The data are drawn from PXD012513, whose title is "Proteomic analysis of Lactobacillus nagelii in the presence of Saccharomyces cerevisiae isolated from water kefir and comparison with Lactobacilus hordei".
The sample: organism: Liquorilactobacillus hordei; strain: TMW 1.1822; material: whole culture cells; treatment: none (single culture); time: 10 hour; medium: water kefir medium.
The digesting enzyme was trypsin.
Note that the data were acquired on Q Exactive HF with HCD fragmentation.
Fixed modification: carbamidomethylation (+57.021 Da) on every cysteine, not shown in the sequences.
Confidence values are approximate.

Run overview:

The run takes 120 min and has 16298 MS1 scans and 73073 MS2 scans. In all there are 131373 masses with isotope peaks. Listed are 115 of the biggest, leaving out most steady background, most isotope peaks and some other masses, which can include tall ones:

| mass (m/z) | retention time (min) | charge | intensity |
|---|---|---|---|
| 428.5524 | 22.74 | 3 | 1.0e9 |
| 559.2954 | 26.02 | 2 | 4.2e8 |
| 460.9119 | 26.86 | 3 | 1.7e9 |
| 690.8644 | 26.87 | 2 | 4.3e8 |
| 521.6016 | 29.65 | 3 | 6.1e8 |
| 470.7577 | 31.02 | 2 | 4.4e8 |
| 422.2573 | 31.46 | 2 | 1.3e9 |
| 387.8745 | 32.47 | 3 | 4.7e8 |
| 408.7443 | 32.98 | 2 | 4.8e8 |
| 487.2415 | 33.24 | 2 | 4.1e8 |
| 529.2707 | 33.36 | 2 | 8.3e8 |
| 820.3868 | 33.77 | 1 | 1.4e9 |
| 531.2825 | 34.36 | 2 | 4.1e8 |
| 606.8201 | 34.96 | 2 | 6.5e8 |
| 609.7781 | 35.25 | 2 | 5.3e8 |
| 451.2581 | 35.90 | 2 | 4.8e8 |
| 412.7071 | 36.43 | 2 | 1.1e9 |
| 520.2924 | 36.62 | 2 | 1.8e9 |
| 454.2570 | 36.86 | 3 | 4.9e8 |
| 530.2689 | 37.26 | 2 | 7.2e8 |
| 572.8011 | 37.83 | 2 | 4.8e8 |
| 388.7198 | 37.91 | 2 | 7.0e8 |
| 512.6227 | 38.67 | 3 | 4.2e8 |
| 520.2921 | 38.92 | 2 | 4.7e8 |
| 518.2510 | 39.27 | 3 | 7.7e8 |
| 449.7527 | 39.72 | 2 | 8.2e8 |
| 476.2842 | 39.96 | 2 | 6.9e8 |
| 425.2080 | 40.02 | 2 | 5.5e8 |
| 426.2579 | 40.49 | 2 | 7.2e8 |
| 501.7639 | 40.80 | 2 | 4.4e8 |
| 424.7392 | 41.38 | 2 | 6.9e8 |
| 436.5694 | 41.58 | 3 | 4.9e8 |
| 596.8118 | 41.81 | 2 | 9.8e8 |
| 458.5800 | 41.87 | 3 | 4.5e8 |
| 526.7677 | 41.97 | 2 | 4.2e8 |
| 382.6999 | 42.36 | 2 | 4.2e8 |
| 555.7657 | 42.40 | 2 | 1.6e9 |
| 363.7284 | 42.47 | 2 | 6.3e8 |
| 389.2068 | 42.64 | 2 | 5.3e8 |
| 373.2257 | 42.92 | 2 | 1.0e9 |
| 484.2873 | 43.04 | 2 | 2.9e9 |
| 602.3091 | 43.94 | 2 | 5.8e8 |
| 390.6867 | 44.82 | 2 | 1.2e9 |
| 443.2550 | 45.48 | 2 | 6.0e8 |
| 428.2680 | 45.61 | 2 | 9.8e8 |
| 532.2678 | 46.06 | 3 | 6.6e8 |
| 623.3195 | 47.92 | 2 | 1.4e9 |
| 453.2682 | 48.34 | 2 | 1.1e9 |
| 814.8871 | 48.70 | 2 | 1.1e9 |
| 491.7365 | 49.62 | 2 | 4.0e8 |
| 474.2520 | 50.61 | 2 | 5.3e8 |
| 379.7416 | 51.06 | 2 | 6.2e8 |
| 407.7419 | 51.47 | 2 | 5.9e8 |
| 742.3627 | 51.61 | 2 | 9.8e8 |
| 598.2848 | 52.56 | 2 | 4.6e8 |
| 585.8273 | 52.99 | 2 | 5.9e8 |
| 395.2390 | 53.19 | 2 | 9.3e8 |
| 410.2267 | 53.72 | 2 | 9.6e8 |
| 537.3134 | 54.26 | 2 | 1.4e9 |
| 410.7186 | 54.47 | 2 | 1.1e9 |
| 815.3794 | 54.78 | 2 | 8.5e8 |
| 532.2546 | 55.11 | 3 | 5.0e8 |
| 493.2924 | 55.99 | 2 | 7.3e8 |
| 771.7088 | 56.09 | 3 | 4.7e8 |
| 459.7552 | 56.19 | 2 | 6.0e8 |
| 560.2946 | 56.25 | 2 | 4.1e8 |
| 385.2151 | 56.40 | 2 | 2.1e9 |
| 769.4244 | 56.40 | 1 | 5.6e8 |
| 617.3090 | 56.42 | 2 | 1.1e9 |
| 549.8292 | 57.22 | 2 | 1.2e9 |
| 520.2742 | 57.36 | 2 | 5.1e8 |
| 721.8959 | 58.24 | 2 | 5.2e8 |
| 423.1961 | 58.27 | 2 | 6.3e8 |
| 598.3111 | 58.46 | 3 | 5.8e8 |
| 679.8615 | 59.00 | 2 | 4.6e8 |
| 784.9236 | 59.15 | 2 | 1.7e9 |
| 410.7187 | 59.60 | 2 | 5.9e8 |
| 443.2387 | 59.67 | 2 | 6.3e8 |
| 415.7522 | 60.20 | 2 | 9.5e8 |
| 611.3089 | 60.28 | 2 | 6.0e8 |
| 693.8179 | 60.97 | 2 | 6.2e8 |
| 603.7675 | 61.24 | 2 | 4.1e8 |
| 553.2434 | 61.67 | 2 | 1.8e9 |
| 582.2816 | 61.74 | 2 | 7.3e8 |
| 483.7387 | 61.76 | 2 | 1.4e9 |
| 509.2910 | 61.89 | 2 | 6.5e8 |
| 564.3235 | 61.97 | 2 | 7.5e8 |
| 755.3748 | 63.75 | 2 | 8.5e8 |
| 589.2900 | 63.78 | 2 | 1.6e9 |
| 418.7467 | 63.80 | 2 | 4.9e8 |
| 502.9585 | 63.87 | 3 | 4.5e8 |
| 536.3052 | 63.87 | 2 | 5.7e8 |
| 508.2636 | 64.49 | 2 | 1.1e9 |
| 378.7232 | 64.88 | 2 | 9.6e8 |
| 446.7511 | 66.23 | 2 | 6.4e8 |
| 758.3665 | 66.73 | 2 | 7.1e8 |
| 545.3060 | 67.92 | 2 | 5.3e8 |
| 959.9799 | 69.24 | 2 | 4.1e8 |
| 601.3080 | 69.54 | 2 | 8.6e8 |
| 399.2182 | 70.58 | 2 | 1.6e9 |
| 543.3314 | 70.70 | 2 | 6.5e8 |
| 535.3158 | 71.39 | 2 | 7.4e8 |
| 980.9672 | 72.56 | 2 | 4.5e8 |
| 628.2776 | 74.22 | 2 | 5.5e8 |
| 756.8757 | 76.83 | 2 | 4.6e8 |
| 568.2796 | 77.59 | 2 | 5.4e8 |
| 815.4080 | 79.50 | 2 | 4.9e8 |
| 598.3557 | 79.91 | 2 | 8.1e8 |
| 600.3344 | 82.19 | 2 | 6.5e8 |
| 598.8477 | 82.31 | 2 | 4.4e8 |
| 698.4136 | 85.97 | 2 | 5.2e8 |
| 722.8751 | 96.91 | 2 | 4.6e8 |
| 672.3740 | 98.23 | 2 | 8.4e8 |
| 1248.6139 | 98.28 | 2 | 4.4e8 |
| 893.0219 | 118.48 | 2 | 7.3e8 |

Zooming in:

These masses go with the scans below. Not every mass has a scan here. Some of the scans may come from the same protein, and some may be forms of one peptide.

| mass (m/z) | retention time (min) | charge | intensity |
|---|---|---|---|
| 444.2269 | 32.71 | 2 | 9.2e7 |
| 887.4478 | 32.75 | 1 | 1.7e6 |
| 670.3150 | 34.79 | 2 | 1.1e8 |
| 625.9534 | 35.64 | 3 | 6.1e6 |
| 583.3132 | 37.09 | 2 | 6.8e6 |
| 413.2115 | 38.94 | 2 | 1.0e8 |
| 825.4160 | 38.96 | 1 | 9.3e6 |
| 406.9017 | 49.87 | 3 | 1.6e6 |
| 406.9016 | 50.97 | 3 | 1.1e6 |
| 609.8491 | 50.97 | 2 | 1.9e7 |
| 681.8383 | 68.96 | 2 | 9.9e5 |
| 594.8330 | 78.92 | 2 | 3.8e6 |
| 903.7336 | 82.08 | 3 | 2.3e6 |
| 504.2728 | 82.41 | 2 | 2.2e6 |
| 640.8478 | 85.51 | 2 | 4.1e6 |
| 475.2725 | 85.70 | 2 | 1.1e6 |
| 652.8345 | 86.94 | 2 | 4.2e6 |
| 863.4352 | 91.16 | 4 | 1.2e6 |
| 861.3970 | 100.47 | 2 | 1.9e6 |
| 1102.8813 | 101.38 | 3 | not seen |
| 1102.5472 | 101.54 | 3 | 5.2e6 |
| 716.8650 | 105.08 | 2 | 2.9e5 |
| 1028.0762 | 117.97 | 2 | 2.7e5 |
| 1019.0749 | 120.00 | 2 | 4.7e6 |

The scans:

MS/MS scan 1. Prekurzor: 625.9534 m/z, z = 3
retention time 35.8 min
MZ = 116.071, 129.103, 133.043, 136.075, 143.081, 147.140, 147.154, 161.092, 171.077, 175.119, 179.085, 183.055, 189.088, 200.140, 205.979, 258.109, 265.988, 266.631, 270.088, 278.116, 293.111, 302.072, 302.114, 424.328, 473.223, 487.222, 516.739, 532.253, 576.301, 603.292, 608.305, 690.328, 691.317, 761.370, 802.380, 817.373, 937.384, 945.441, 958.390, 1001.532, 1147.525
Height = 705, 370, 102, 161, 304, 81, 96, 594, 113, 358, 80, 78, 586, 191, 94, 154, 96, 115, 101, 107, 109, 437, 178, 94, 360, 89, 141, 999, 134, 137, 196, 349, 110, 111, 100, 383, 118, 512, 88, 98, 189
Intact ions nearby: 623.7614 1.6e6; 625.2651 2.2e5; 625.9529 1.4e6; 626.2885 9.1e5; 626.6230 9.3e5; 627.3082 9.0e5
Labelled peaks: -
Suggested sequence: unassigned

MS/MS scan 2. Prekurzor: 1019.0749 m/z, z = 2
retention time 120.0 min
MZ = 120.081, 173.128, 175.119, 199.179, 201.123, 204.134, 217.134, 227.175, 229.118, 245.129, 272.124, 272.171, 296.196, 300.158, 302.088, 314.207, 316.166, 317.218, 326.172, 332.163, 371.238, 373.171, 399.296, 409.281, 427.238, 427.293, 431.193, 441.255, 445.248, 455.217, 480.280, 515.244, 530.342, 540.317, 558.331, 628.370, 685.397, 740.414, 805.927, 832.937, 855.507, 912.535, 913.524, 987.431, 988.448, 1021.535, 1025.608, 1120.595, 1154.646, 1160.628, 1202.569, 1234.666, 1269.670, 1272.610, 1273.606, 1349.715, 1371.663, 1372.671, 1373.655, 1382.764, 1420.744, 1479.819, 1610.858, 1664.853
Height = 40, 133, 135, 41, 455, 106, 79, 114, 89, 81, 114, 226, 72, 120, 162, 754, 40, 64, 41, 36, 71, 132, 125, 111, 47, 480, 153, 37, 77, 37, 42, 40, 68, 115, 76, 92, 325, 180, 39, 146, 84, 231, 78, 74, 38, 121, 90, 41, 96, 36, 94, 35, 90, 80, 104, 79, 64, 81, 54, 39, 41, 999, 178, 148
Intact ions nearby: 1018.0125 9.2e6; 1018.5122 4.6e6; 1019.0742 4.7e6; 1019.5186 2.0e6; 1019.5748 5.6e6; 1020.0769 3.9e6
Labelled peaks:
- 175.119: y1 +R
- 628.370: y6
- 685.397: y7 +G
- 855.507: y9 +GI
- 912.535: y10 +G
- 1025.608: y11 +L
- 1154.646: y12 +E
- 1269.670: y13 +D
- 1382.764: y14 +L
- 1479.819: y15 +P
- 740.414: y15 2+
- 1610.858: y16 +M
- 805.927: y16 2+
- 201.123: b2 +TV
- 314.207: b3 +L
- 427.293: b4 +L
- 558.331: b5 +M
- 296.196: b3-H2O
- 409.281: b4-H2O
- 540.317: b5-H2O
- 173.128: a2
- 399.296: a4
- 199.179: int LL-CO
- 227.175: int LL
- 229.118: int LD
- 300.158: int ELG
- 326.172: int PLD
Suggested sequence: TVLLMPLDELGGIGPGSLVR - 99%

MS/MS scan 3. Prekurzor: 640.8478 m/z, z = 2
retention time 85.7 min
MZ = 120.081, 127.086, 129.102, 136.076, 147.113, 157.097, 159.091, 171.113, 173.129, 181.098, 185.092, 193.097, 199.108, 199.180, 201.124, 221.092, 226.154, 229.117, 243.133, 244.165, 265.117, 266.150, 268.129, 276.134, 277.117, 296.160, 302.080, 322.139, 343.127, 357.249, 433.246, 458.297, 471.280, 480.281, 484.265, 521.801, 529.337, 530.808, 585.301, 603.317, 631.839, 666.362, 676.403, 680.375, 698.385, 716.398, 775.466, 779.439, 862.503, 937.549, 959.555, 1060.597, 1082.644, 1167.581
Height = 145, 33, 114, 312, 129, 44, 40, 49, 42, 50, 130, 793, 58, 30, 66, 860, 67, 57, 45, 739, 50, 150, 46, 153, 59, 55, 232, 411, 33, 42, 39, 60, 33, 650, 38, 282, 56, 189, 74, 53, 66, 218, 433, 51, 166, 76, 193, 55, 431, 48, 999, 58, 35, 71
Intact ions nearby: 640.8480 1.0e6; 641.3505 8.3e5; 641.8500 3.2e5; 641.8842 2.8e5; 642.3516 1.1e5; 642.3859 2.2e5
Labelled peaks:
- 147.113: y1 +K
- 244.165: y2 +P
- 357.249: y3 +L
- 458.297: y4 +T
- 529.337: y5 +A
- 676.403: y6 +F
- 775.466: y7 +V
- 862.503: y8 +S
- 959.555: y9 +P
- 480.281: y9 2+
- 1060.597: y10 +T
- 530.808: y10 2+
- 221.092: b2 +GY
- 322.139: b3 +T
- 129.102: y1-H2O
- 226.154: y2-H2O
- 471.280: y9-H2O 2+
- 521.801: y10-H2O 2+
- 193.097: a2
- 631.839: p-H2O 2+
- 157.097: int PS-CO
- 171.113: int TP-CO
- 181.098: int TP-H2O
- 185.092: int PS
- 199.108: int TP
- 265.117: int YT
- 433.246: int FATL
- 603.317: int PSVFAT
- 120.081: immonium F
- 136.076: immonium Y
Suggested sequence: GYTPSVFATLPK - 99%

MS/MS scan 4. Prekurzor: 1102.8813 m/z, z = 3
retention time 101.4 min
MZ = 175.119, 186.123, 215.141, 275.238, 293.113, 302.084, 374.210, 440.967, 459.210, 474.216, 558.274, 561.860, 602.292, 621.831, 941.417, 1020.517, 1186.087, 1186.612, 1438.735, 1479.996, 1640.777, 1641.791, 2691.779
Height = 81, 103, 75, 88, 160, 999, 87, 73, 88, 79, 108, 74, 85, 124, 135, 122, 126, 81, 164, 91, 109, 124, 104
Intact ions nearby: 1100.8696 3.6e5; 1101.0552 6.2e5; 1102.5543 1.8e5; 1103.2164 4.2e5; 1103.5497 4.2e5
Labelled peaks:
- 175.119: y1 +R
- 621.831: y10 2+
- 1438.735: y12 +PV
- 1020.517: y17 2+
- 1186.087: y20 2+ +TMV
- 293.113: b2 +YE
- 459.210: int ELDT
- 602.292: int PQNYV
Suggested sequence: YELDTAELTMVPQNYVPVPEDKVEQLER selected as M+1 - 60%

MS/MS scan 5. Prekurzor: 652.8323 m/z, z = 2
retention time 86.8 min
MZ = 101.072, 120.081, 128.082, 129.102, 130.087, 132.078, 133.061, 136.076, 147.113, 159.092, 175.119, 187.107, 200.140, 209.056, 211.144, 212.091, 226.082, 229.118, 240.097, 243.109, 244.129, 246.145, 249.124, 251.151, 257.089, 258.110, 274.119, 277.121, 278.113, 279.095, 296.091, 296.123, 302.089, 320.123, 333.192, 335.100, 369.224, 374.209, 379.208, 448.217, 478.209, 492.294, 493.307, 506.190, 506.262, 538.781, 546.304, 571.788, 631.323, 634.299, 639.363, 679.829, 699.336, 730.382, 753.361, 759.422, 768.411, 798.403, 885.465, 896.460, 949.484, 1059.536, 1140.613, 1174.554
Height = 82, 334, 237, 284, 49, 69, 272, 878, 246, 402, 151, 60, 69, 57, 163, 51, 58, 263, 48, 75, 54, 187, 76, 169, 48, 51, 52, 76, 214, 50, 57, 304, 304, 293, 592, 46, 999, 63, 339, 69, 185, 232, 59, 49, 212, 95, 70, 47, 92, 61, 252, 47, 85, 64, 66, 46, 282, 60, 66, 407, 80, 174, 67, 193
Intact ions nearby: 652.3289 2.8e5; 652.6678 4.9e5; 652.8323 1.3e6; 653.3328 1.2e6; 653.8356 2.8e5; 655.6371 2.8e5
Labelled peaks:
- 246.145: y2 +NL
- 251.151: b2 +LH
- 379.208: b3 +Q
- 492.294: b4 +L
- 639.363: b5 +F
- 768.411: b6 +E
- 896.460: b7 +Q
- 1059.536: b8 +Y
- 229.118: y2-NH3
- 1174.554: y9-NH3
- 101.072: immonium Q
- 120.081: immonium F
- 136.076: immonium Y
Suggested sequence: LHQLFEQYNL - 99%

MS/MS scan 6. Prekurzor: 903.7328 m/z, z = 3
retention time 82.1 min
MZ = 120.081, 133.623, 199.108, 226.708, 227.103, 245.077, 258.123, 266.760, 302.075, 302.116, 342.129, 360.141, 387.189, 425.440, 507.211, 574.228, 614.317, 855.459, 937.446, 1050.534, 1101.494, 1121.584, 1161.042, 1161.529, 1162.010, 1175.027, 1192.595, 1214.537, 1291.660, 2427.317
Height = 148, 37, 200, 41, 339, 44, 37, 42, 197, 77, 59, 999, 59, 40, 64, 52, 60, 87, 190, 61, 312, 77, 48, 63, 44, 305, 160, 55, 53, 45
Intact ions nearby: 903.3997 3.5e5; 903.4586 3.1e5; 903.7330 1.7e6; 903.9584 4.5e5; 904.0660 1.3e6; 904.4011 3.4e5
Labelled peaks:
- 360.141: y3 +PED
- 507.211: y4 +F
- 855.459: b7
- 1101.494: b19 2+
- 1175.027: b20 2+ +F
- 245.077: y2-H2O
- 342.129: y3-H2O
- 199.108: int PE-CO
- 227.103: int PE
- 120.081: immonium F
Suggested sequence: LIDRLEDEDDVSEVYHSGEFPED selected as M+1 - 60%

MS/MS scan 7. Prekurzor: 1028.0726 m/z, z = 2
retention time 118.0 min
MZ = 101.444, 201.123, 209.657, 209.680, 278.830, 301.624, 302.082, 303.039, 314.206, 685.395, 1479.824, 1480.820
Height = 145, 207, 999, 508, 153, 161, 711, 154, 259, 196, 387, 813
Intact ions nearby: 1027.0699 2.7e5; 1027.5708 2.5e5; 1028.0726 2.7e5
Labelled peaks:
- 685.395: y7
- 1479.824: y15
- 201.123: b2 +TV
- 314.206: b3 +L
- 1480.820: y15 M+1
Suggested sequence: TVLLM[+15.9949]PLDELGGIGPGSLVR selected as M+2 - 60%

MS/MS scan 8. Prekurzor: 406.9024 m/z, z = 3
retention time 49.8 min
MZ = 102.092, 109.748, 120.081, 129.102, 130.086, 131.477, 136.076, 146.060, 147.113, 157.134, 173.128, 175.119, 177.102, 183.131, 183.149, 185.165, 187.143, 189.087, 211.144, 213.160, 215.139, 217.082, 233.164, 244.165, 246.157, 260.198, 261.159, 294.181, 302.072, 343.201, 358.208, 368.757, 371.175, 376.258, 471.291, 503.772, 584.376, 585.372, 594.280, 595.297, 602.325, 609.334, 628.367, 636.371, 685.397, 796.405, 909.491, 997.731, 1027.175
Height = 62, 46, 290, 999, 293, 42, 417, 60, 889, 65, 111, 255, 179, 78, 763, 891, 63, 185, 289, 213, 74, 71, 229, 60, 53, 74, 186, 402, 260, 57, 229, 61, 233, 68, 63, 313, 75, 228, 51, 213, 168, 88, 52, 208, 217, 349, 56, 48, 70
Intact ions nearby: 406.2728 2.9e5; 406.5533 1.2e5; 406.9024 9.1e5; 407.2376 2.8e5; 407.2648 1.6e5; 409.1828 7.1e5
Labelled peaks:
- 147.113: y1 +K
- 376.258: y3 +TK
- 636.371: y5 +PY
- 796.405: y6 +C
- 909.491: y7 +I
- 503.772: y8 2+ +P
- 213.160: b2 +VI
- 129.102: y1-H2O
- 130.086: y1-NH3
- 261.159: y4-H2O 2+
- 185.165: a2
- 371.175: int PIC
- 136.076: immonium Y
Suggested sequence: VIPICPYTKK - 95%

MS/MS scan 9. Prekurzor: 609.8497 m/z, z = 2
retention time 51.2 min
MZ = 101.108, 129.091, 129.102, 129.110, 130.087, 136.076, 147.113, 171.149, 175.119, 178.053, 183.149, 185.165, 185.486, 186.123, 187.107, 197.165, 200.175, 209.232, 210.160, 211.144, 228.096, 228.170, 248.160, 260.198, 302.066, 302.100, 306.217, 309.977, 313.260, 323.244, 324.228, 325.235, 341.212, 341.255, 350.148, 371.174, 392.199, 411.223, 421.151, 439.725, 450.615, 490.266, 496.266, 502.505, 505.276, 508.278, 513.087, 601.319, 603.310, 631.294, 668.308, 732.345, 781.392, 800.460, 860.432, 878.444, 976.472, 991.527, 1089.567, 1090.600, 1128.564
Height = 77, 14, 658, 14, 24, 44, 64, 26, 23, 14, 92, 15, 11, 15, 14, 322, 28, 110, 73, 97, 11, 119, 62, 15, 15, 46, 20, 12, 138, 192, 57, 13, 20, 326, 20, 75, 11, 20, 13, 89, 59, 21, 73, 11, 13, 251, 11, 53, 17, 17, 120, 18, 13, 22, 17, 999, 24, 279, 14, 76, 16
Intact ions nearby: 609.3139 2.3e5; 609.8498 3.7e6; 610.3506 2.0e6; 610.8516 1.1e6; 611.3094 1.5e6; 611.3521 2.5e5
Labelled peaks:
- 147.113: y1 +K
- 248.160: y2 +T
- 411.223: y3 +Y
- 508.278: y4 +P
- 668.308: y5 +C
- 781.392: y6 +I
- 878.444: y7 +P
- 439.725: y7 2+
- 991.527: y8 +I
- 496.266: y8 2+
- 1090.600: y9 +V
- 228.170: b2 +KV
- 341.255: b3 +I
- 129.102: y1-H2O
- 130.087: y1-NH3
- 490.266: y4-H2O
- 860.432: y7-H2O
- 210.160: b2-H2O
- 211.144: b2-NH3
- 323.244: b3-H2O
- 324.228: b3-NH3
- 101.108: a1
- 200.175: a2
- 313.260: a3
- 371.174: int PIC
- 421.151: int CPY
- 631.294: int PICPY
- 136.076: immonium Y
Suggested sequence: KVIPICPYTK - 99%

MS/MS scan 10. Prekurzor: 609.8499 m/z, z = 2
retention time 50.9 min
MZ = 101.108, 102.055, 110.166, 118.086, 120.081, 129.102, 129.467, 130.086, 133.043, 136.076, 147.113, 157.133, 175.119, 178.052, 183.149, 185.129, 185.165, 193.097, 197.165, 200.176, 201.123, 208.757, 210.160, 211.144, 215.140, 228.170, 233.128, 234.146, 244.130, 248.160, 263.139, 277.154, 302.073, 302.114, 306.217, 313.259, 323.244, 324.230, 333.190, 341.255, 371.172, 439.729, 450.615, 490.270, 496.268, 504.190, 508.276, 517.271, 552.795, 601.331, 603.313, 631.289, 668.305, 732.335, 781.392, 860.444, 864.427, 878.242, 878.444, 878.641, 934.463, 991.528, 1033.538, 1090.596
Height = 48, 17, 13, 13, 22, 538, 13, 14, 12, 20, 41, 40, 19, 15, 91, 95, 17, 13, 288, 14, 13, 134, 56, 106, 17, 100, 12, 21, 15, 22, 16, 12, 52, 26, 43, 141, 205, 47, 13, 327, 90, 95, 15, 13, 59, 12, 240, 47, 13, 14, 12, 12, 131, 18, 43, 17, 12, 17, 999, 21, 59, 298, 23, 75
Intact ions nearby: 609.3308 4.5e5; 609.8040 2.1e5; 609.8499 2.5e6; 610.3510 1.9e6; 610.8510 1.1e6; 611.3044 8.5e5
Same precursor as scan 9 and at about the same time. Recurring here: that scan's y4, y5, y6, y7, y7 2+, y8, y8 2+ and y9.
Labelled peaks:
- 147.113: y1 +K
- 248.160: y2 +T
- 508.276: y4 +PY
- 668.305: y5 +C
- 781.392: y6 +I
- 878.444: y7 +P
- 439.729: y7 2+
- 991.528: y8 +I
- 496.268: y8 2+
- 1090.596: y9 +V
- 228.170: b2 +KV
- 341.255: b3 +I
- 129.102: y1-H2O
- 130.086: y1-NH3
- 490.270: y4-H2O
- 210.160: b2-H2O
- 211.144: b2-NH3
- 323.244: b3-H2O
- 324.230: b3-NH3
- 101.108: a1
- 200.176: a2
- 313.259: a3
- 601.331: p-NH3 2+
- 371.172: int PIC
- 631.289: int PICPY
- 732.335: int PICPYT
- 133.043: immonium C(cam)
- 136.076: immonium Y
Suggested sequence: KVIPICPYTK - 99%

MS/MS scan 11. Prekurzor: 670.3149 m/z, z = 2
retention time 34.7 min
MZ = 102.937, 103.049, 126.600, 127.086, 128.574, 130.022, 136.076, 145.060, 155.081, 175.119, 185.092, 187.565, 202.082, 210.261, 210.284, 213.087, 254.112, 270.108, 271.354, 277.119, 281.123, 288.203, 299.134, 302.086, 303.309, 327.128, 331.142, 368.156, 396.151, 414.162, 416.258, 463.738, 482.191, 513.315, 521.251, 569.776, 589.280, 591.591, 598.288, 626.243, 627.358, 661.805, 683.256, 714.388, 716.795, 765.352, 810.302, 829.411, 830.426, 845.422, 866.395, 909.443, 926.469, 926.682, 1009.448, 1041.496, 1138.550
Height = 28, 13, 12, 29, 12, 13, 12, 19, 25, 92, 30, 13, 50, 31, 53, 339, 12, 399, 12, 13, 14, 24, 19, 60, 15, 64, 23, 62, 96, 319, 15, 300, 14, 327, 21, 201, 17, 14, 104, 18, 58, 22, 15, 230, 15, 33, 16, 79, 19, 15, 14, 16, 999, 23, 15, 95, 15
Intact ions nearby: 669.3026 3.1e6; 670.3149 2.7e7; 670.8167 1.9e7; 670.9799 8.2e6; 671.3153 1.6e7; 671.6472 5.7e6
Labelled peaks:
- 175.119: y1 +R
- 288.203: y2 +L
- 416.258: y3 +Q
- 513.315: y4 +P
- 627.358: y5 +N
- 714.388: y6 +S
- 829.411: y7 +D
- 926.469: y8 +P
- 463.738: y8 2+
- 1041.496: y9 +D
- 521.251: y9 2+
- 1138.550: y10 +P
- 569.776: y10 2+
- 598.288: y11 2+ +G
- 145.060: b2 +SG
- 202.082: b3 +G
- 299.134: b4 +P
- 414.162: b5 +D
- 626.243: b7 +PD
- 909.443: y8-NH3
- 589.280: y11-H2O 2+
- 281.123: b4-H2O
- 396.151: b5-H2O
- 661.805: p-NH3 2+
- 127.086: int GP-CO
- 155.081: int GP
- 185.092: int PD-CO
- 213.087: int PD
- 270.108: int GPD
- 327.128: int GGPD
Suggested sequence: SGGPDPDSNPQLR - 99%

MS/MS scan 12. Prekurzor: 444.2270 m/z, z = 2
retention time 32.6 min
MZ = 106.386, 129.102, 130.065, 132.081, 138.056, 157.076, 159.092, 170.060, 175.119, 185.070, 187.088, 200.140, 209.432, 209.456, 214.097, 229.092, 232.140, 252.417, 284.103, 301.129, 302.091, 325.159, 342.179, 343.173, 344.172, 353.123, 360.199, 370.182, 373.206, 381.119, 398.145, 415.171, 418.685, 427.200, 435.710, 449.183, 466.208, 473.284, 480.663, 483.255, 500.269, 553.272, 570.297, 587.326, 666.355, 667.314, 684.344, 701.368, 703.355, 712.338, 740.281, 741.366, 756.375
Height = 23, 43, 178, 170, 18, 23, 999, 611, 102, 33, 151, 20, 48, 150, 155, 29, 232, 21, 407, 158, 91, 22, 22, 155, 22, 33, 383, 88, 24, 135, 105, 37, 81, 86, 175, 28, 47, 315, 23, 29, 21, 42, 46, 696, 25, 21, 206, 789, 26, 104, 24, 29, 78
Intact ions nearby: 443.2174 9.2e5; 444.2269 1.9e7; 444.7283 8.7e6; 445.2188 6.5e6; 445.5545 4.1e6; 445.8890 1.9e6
Labelled peaks:
- 175.119: y1 +R
- 232.140: y2 +G
- 360.199: y3 +Q
- 473.284: y4 +I
- 587.326: y5 +N
- 701.368: y6 +N
- 301.129: b2 +WN
- 415.171: b3 +N
- 343.173: y3-NH3
- 570.297: y5-NH3
- 684.344: y6-NH3
- 284.103: b2-NH3
- 398.145: b3-NH3
- 435.710: p-NH3 2+
- 229.092: int NN
- 342.179: int NNI
- 159.092: immonium W
Suggested sequence: WNNIQGR - 99%

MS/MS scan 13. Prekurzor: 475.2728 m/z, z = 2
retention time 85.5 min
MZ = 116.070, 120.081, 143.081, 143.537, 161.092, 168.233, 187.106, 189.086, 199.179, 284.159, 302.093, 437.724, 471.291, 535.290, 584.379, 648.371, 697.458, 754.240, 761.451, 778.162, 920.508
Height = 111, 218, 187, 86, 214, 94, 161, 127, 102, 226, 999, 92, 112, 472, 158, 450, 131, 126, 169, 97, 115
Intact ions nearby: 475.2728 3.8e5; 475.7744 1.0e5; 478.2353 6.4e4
Labelled peaks:
- 535.290: y5
- 648.371: y6 +L
- 761.451: y7 +L
- 189.086: b2 +ST
- 471.291: y5-CH4SO
- 584.379: y6-CH4SO
- 697.458: y7-CH4SO
- 284.159: b3-H2O
- 161.092: a2
Suggested sequence: STLLGM[+15.9949]IAK - 90%

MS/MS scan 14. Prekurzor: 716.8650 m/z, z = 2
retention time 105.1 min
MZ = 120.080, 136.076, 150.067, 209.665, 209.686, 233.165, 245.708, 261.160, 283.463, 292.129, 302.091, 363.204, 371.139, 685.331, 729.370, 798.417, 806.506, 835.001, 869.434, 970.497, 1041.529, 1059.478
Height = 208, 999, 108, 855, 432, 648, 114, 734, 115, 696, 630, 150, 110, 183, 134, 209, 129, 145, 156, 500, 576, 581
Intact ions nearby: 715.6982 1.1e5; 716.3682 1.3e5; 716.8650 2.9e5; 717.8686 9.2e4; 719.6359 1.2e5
Labelled peaks:
- 685.331: y5
- 798.417: y6 +I
- 970.497: y8 +TA
- 1041.529: y9 +A
- 292.129: b3 +GAY
- 120.080: immonium F
- 136.076: immonium Y
Suggested sequence: GAYVATAIAEYFR selected as M+1 - 90%

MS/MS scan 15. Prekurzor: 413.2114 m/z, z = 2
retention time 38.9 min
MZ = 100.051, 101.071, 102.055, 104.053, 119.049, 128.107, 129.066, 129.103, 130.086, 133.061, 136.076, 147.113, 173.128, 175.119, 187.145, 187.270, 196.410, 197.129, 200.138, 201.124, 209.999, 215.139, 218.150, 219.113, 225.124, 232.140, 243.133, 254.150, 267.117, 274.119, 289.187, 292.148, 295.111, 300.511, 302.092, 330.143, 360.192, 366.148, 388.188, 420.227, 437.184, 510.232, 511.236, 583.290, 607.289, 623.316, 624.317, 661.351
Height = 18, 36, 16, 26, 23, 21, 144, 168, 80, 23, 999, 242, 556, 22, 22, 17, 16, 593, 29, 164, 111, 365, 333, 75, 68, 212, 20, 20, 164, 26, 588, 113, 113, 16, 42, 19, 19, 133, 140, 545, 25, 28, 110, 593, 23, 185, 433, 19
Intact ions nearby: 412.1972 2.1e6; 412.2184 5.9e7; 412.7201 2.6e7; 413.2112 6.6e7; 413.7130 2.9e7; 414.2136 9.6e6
Labelled peaks:
- 147.113: y1 +K
- 218.150: y2 +A
- 289.187: y3 +A
- 420.227: y4 +M
- 583.290: y5 +Y
- 292.148: y5 2+
- 243.133: b2 +EI
- 129.103: y1-H2O
- 130.086: y1-NH3
- 200.138: y2-H2O
- 201.124: y2-NH3
- 225.124: b2-H2O
- 388.188: b3-H2O
- 102.055: a1
- 215.139: a2
- 267.117: int YM-CO
- 274.119: int MAA
- 295.111: int YM
- 366.148: int YMA
- 437.184: int YMAA
- 104.053: immonium M
- 136.076: immonium Y
Suggested sequence: EIYMAAK - 99%

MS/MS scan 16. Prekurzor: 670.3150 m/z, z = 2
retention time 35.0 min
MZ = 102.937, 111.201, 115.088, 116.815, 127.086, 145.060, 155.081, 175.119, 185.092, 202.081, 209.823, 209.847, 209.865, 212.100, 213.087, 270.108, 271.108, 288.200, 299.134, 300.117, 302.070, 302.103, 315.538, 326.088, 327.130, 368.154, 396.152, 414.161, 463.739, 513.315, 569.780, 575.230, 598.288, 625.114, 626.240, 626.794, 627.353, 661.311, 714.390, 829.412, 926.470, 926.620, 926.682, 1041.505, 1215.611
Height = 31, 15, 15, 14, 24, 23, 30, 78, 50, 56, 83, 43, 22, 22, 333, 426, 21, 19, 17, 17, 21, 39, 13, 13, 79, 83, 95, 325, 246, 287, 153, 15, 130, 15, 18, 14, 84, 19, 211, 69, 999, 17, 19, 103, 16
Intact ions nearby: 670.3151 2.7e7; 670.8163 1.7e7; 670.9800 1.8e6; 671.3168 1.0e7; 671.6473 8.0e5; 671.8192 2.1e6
Same precursor as scan 11 and at about the same time. Shared peaks include scan 11's y5, y6, y7, y8, y8 2+, y9, y10 2+ and y11 2+.
Labelled peaks:
- 175.119: y1 +R
- 288.200: y2 +L
- 513.315: y4 +PQ
- 627.353: y5 +N
- 714.390: y6 +S
- 829.412: y7 +D
- 926.470: y8 +P
- 463.739: y8 2+
- 1041.505: y9 +D
- 569.780: y10 2+ +P
- 598.288: y11 2+ +G
- 626.794: y12 2+ +G
- 145.060: b2 +SG
- 202.081: b3 +G
- 299.134: b4 +P
- 414.161: b5 +D
- 626.240: b7 +PD
- 396.152: b5-H2O
- 661.311: p-H2O 2+
- 127.086: int GP-CO
- 155.081: int GP
- 185.092: int PD-CO
- 212.100: int NP
- 213.087: int PD
- 270.108: int GPD
- 300.117: int PDS
- 327.130: int GGPD
Suggested sequence: SGGPDPDSNPQLR - 99%

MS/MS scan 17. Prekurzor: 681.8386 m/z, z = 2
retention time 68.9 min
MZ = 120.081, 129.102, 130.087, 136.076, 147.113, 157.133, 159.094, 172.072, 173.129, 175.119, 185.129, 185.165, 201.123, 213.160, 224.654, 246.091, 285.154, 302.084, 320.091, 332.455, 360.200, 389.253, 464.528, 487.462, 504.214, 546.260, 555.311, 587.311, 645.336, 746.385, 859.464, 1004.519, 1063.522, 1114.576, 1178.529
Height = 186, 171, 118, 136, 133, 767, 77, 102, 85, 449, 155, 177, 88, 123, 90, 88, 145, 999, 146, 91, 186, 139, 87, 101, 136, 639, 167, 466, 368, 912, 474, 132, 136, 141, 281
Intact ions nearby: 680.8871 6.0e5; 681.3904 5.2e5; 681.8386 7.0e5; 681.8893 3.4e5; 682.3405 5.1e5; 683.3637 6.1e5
Labelled peaks:
- 175.119: y1 +R
- 360.200: y3 +GQ
- 546.260: y5 +GE
- 645.336: y6 +V
- 746.385: y7 +T
- 859.464: y8 +L
- 1063.522: y10 +GM[+15.9949]
- 185.129: b2 +AI
- 504.214: b5 +DGM[+15.9949]
- 157.133: a2
- 173.129: int TV-CO
- 201.123: int TV
- 320.091: int DGM[+15.9949]
Suggested sequence: AIDGM[+15.9949]LTVGEGQR - 99%

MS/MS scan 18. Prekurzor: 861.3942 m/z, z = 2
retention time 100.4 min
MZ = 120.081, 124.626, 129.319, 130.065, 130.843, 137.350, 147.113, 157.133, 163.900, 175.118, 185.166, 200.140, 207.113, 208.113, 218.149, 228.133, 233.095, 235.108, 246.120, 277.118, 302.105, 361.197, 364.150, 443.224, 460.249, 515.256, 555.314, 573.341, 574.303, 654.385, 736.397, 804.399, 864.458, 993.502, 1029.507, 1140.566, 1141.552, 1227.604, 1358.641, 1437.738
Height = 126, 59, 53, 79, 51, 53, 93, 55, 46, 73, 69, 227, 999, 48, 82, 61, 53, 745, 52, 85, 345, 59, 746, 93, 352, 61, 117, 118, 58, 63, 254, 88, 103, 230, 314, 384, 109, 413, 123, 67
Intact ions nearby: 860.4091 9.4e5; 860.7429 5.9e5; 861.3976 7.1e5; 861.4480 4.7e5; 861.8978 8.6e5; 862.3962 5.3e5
Labelled peaks:
- 147.113: y1 +K
- 218.149: y2 +A
- 460.249: y4 +NQ
- 573.341: y5 +L
- 736.397: y6 +Y
- 864.458: y7 +Q
- 993.502: y8 +E
- 1140.566: y9 +F
- 1227.604: y10 +S
- 1358.641: y11 +M
- 235.108: b2 +SF
- 364.150: b3 +E
- 200.140: y2-H2O
- 443.224: y4-NH3
- 207.113: a2
- 228.133: int LN
- 277.118: int FE
- 120.081: immonium F
- 208.113: a2 M+1
Suggested sequence: SFEMSFEQYLNQAK - 99%

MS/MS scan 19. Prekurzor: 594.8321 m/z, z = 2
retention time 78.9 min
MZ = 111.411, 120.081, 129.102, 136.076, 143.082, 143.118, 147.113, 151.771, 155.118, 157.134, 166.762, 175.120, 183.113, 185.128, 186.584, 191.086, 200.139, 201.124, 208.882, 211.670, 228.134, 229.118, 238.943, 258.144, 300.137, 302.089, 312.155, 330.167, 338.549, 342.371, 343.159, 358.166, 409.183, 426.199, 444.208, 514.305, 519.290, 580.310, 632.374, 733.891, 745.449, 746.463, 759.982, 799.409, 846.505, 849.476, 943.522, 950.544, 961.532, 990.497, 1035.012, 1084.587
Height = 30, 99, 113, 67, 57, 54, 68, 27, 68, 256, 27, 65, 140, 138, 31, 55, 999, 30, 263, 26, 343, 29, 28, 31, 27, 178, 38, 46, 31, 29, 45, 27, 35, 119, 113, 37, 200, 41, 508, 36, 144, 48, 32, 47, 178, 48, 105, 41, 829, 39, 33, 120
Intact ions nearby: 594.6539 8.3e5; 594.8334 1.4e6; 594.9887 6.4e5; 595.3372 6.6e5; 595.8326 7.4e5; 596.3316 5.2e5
Labelled peaks:
- 175.120: y1 +R
- 519.290: y5
- 632.374: y6 +L
- 745.449: y7 +I
- 846.505: y8 +T
- 961.532: y9 +D
- 228.134: b2 +NI
- 343.159: b3 +D
- 444.208: b4 +T
- 943.522: y9-H2O
- 426.199: b4-H2O
- 200.139: a2
- 183.113: int LS-H2O
- 201.124: int LS
- 229.118: int ID
- 258.144: int TGV
- 312.155: int IDT-H2O
- 330.167: int IDT
Suggested sequence: NIDTILSTGVR - 99%

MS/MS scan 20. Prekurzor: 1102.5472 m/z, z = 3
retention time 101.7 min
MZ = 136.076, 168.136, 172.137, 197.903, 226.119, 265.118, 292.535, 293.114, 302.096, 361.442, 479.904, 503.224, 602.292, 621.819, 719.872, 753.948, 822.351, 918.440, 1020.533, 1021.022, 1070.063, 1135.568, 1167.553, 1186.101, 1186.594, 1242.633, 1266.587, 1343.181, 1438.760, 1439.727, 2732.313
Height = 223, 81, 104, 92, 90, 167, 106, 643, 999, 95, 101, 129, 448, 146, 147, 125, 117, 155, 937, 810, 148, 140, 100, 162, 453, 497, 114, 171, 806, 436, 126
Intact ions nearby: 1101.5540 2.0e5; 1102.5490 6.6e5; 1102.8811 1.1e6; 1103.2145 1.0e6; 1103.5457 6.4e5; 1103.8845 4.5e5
Labelled peaks:
- 1242.633: y10
- 621.819: y10 2+
- 1438.760: y12 +PV
- 719.872: y12 2+
- 1020.533: y17 2+
- 1070.063: y18 2+ +V
- 1135.568: y19 2+ +M
- 1186.101: y20 2+ +T
- 293.114: b2 +YE
- 822.351: b7
- 1266.587: b11
- 265.118: a2
- 226.119: int PQ
- 503.224: int PQNY
- 602.292: int PQNYV
- 136.076: immonium Y
Suggested sequence: YELDTAELTMVPQNYVPVPEDKVEQLER - 90%

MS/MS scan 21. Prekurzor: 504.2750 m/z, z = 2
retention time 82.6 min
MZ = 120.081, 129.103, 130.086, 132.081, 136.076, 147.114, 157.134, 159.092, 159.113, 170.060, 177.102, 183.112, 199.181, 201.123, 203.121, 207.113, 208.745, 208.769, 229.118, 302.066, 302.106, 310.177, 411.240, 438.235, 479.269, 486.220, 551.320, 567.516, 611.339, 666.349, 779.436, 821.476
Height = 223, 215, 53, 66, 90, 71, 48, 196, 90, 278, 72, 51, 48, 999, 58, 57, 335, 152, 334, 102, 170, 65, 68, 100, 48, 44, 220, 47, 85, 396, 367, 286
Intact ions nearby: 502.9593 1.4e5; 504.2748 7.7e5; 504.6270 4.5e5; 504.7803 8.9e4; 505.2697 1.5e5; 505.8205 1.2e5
Labelled peaks:
- 147.114: y1 +K
- 310.177: y2 +Y
- 438.235: y4 +GA
- 551.320: y5 +I
- 666.349: y6 +D
- 779.436: y7 +I
- 229.118: b2 +DL
- 129.103: y1-H2O
- 130.086: y1-NH3
- 201.123: a2
- 136.076: immonium Y
Suggested sequence: DLIDIGAYK - 99%

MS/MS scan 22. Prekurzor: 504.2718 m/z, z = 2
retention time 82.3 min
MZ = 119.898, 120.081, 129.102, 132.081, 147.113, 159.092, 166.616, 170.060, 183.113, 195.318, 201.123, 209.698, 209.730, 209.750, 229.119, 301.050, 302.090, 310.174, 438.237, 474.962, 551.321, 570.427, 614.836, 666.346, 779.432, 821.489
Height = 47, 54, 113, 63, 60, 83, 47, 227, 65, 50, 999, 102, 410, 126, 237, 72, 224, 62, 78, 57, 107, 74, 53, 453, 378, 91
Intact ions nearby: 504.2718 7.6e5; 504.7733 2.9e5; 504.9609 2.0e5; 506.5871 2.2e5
Same precursor as scan 21 and at about the same time. Recurring here: that scan's b2, y1, y2, y4, y5, y6 and y7.
Labelled peaks:
- 147.113: y1 +K
- 310.174: y2 +Y
- 438.237: y4 +GA
- 551.321: y5 +I
- 666.346: y6 +D
- 779.432: y7 +I
- 229.119: b2 +DL
- 129.102: y1-H2O
- 201.123: a2
Suggested sequence: DLIDIGAYK - 99%

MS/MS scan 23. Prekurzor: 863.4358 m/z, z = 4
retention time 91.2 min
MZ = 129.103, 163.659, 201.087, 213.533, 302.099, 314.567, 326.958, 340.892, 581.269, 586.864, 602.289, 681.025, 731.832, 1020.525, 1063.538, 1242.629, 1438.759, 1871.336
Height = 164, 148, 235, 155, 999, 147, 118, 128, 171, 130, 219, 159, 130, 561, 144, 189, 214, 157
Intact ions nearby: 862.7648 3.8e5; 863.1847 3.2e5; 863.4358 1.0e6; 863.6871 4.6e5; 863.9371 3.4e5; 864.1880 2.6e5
Labelled peaks:
- 1242.629: y10
- 1438.759: y12 +PV
- 1020.525: y17 2+
- 1063.538: b9
- 602.289: int PQNYV
Suggested sequence: KYELDTAELTM[+15.9949]VPQNYVPVPEDKVEQLER selected as M+1 - 60%

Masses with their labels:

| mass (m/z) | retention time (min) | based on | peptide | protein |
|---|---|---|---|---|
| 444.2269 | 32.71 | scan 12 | WNNIQGR | Probable transcriptional regulatory protein BSQ49_08310 (A0A3Q8CDT0) |
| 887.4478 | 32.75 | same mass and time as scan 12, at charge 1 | WNNIQGR | Probable transcriptional regulatory protein BSQ49_08310 (A0A3Q8CDT0) |
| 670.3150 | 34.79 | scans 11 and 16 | SGGPDPDSNPQLR | Probable transcriptional regulatory protein BSQ49_08310 (A0A3Q8CDT0) |
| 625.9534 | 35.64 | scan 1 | unassigned | - |
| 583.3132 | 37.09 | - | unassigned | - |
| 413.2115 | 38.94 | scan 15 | EIYMAAK | Probable transcriptional regulatory protein BSQ49_08310 (A0A3Q8CDT0) |
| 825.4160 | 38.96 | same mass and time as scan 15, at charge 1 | EIYMAAK | Probable transcriptional regulatory protein BSQ49_08310 (A0A3Q8CDT0) |
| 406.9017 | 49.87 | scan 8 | VIPICPYTKK | GNAT family N-acetyltransferase (A0A3S6QMP1) |
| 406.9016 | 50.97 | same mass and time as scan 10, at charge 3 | KVIPICPYTK | GNAT family N-acetyltransferase (A0A3S6QMP1) |
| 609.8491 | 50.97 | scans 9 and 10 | KVIPICPYTK | GNAT family N-acetyltransferase (A0A3S6QMP1) |
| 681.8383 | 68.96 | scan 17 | AIDGM[+15.9949]LTVGEGQR | fliI |
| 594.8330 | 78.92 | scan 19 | NIDTILSTGVR | fliI |
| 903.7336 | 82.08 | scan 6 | LIDRLEDEDDVSEVYHSGEFPED selected as M+1 (uncertain) | Probable transcriptional regulatory protein BSQ49_08310 (A0A3Q8CDT0), if the peptide is right |
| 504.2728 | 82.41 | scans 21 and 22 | DLIDIGAYK | fliI |
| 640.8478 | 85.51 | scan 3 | GYTPSVFATLPK | fliI |
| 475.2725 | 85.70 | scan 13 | STLLGM[+15.9949]IAK | fliI |
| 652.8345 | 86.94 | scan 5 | LHQLFEQYNL | fliI |
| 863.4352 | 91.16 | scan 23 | KYELDTAELTM[+15.9949]VPQNYVPVPEDKVEQLER selected as M+1 (uncertain) | Probable transcriptional regulatory protein BSQ49_08310 (A0A3Q8CDT0), if the peptide is right |
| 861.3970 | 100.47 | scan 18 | SFEMSFEQYLNQAK | fliI |
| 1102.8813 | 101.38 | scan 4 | YELDTAELTMVPQNYVPVPEDKVEQLER selected as M+1 (uncertain) | Probable transcriptional regulatory protein BSQ49_08310 (A0A3Q8CDT0), if the peptide is right |
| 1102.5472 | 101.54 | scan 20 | YELDTAELTMVPQNYVPVPEDKVEQLER | Probable transcriptional regulatory protein BSQ49_08310 (A0A3Q8CDT0) |
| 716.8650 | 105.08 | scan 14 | GAYVATAIAEYFR selected as M+1 | fliI |
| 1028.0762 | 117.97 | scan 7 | TVLLM[+15.9949]PLDELGGIGPGSLVR selected as M+2 (uncertain) | fliI, if the peptide is right |
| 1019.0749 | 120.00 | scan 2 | TVLLMPLDELGGIGPGSLVR | fliI |

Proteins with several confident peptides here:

- Scans 2, 3, 5, 13, 14, 17, 18, 19, 21 and 22: 9 peptides of Flagellum-specific ATP synthase FliI (fliI, A0A3S6QWQ3, Liquorilactobacillus hordei). These scans cover residues 2-15, 69-88, 143-166, 178-186, 238-250, 285-296, 390-398 and 436-445 of its 445 residues. Scan 7 may belong here too.
- Scans 8, 9 and 10: 2 peptides of GNAT family N-acetyltransferase (BSQ49_02750, A0A3S6QMP1, Liquorilactobacillus hordei). These scans cover residues 70-80 of its 96 residues.
- Scans 11, 12, 15, 16 and 20: 4 peptides of Probable transcriptional regulatory protein BSQ49_08310 (BSQ49_08310, A0A3Q8CDT0, Liquorilactobacillus hordei). These scans cover residues 7-13, 31-50 and 192-219 of its 242 residues. Scans 4, 6 and 23 may belong here too.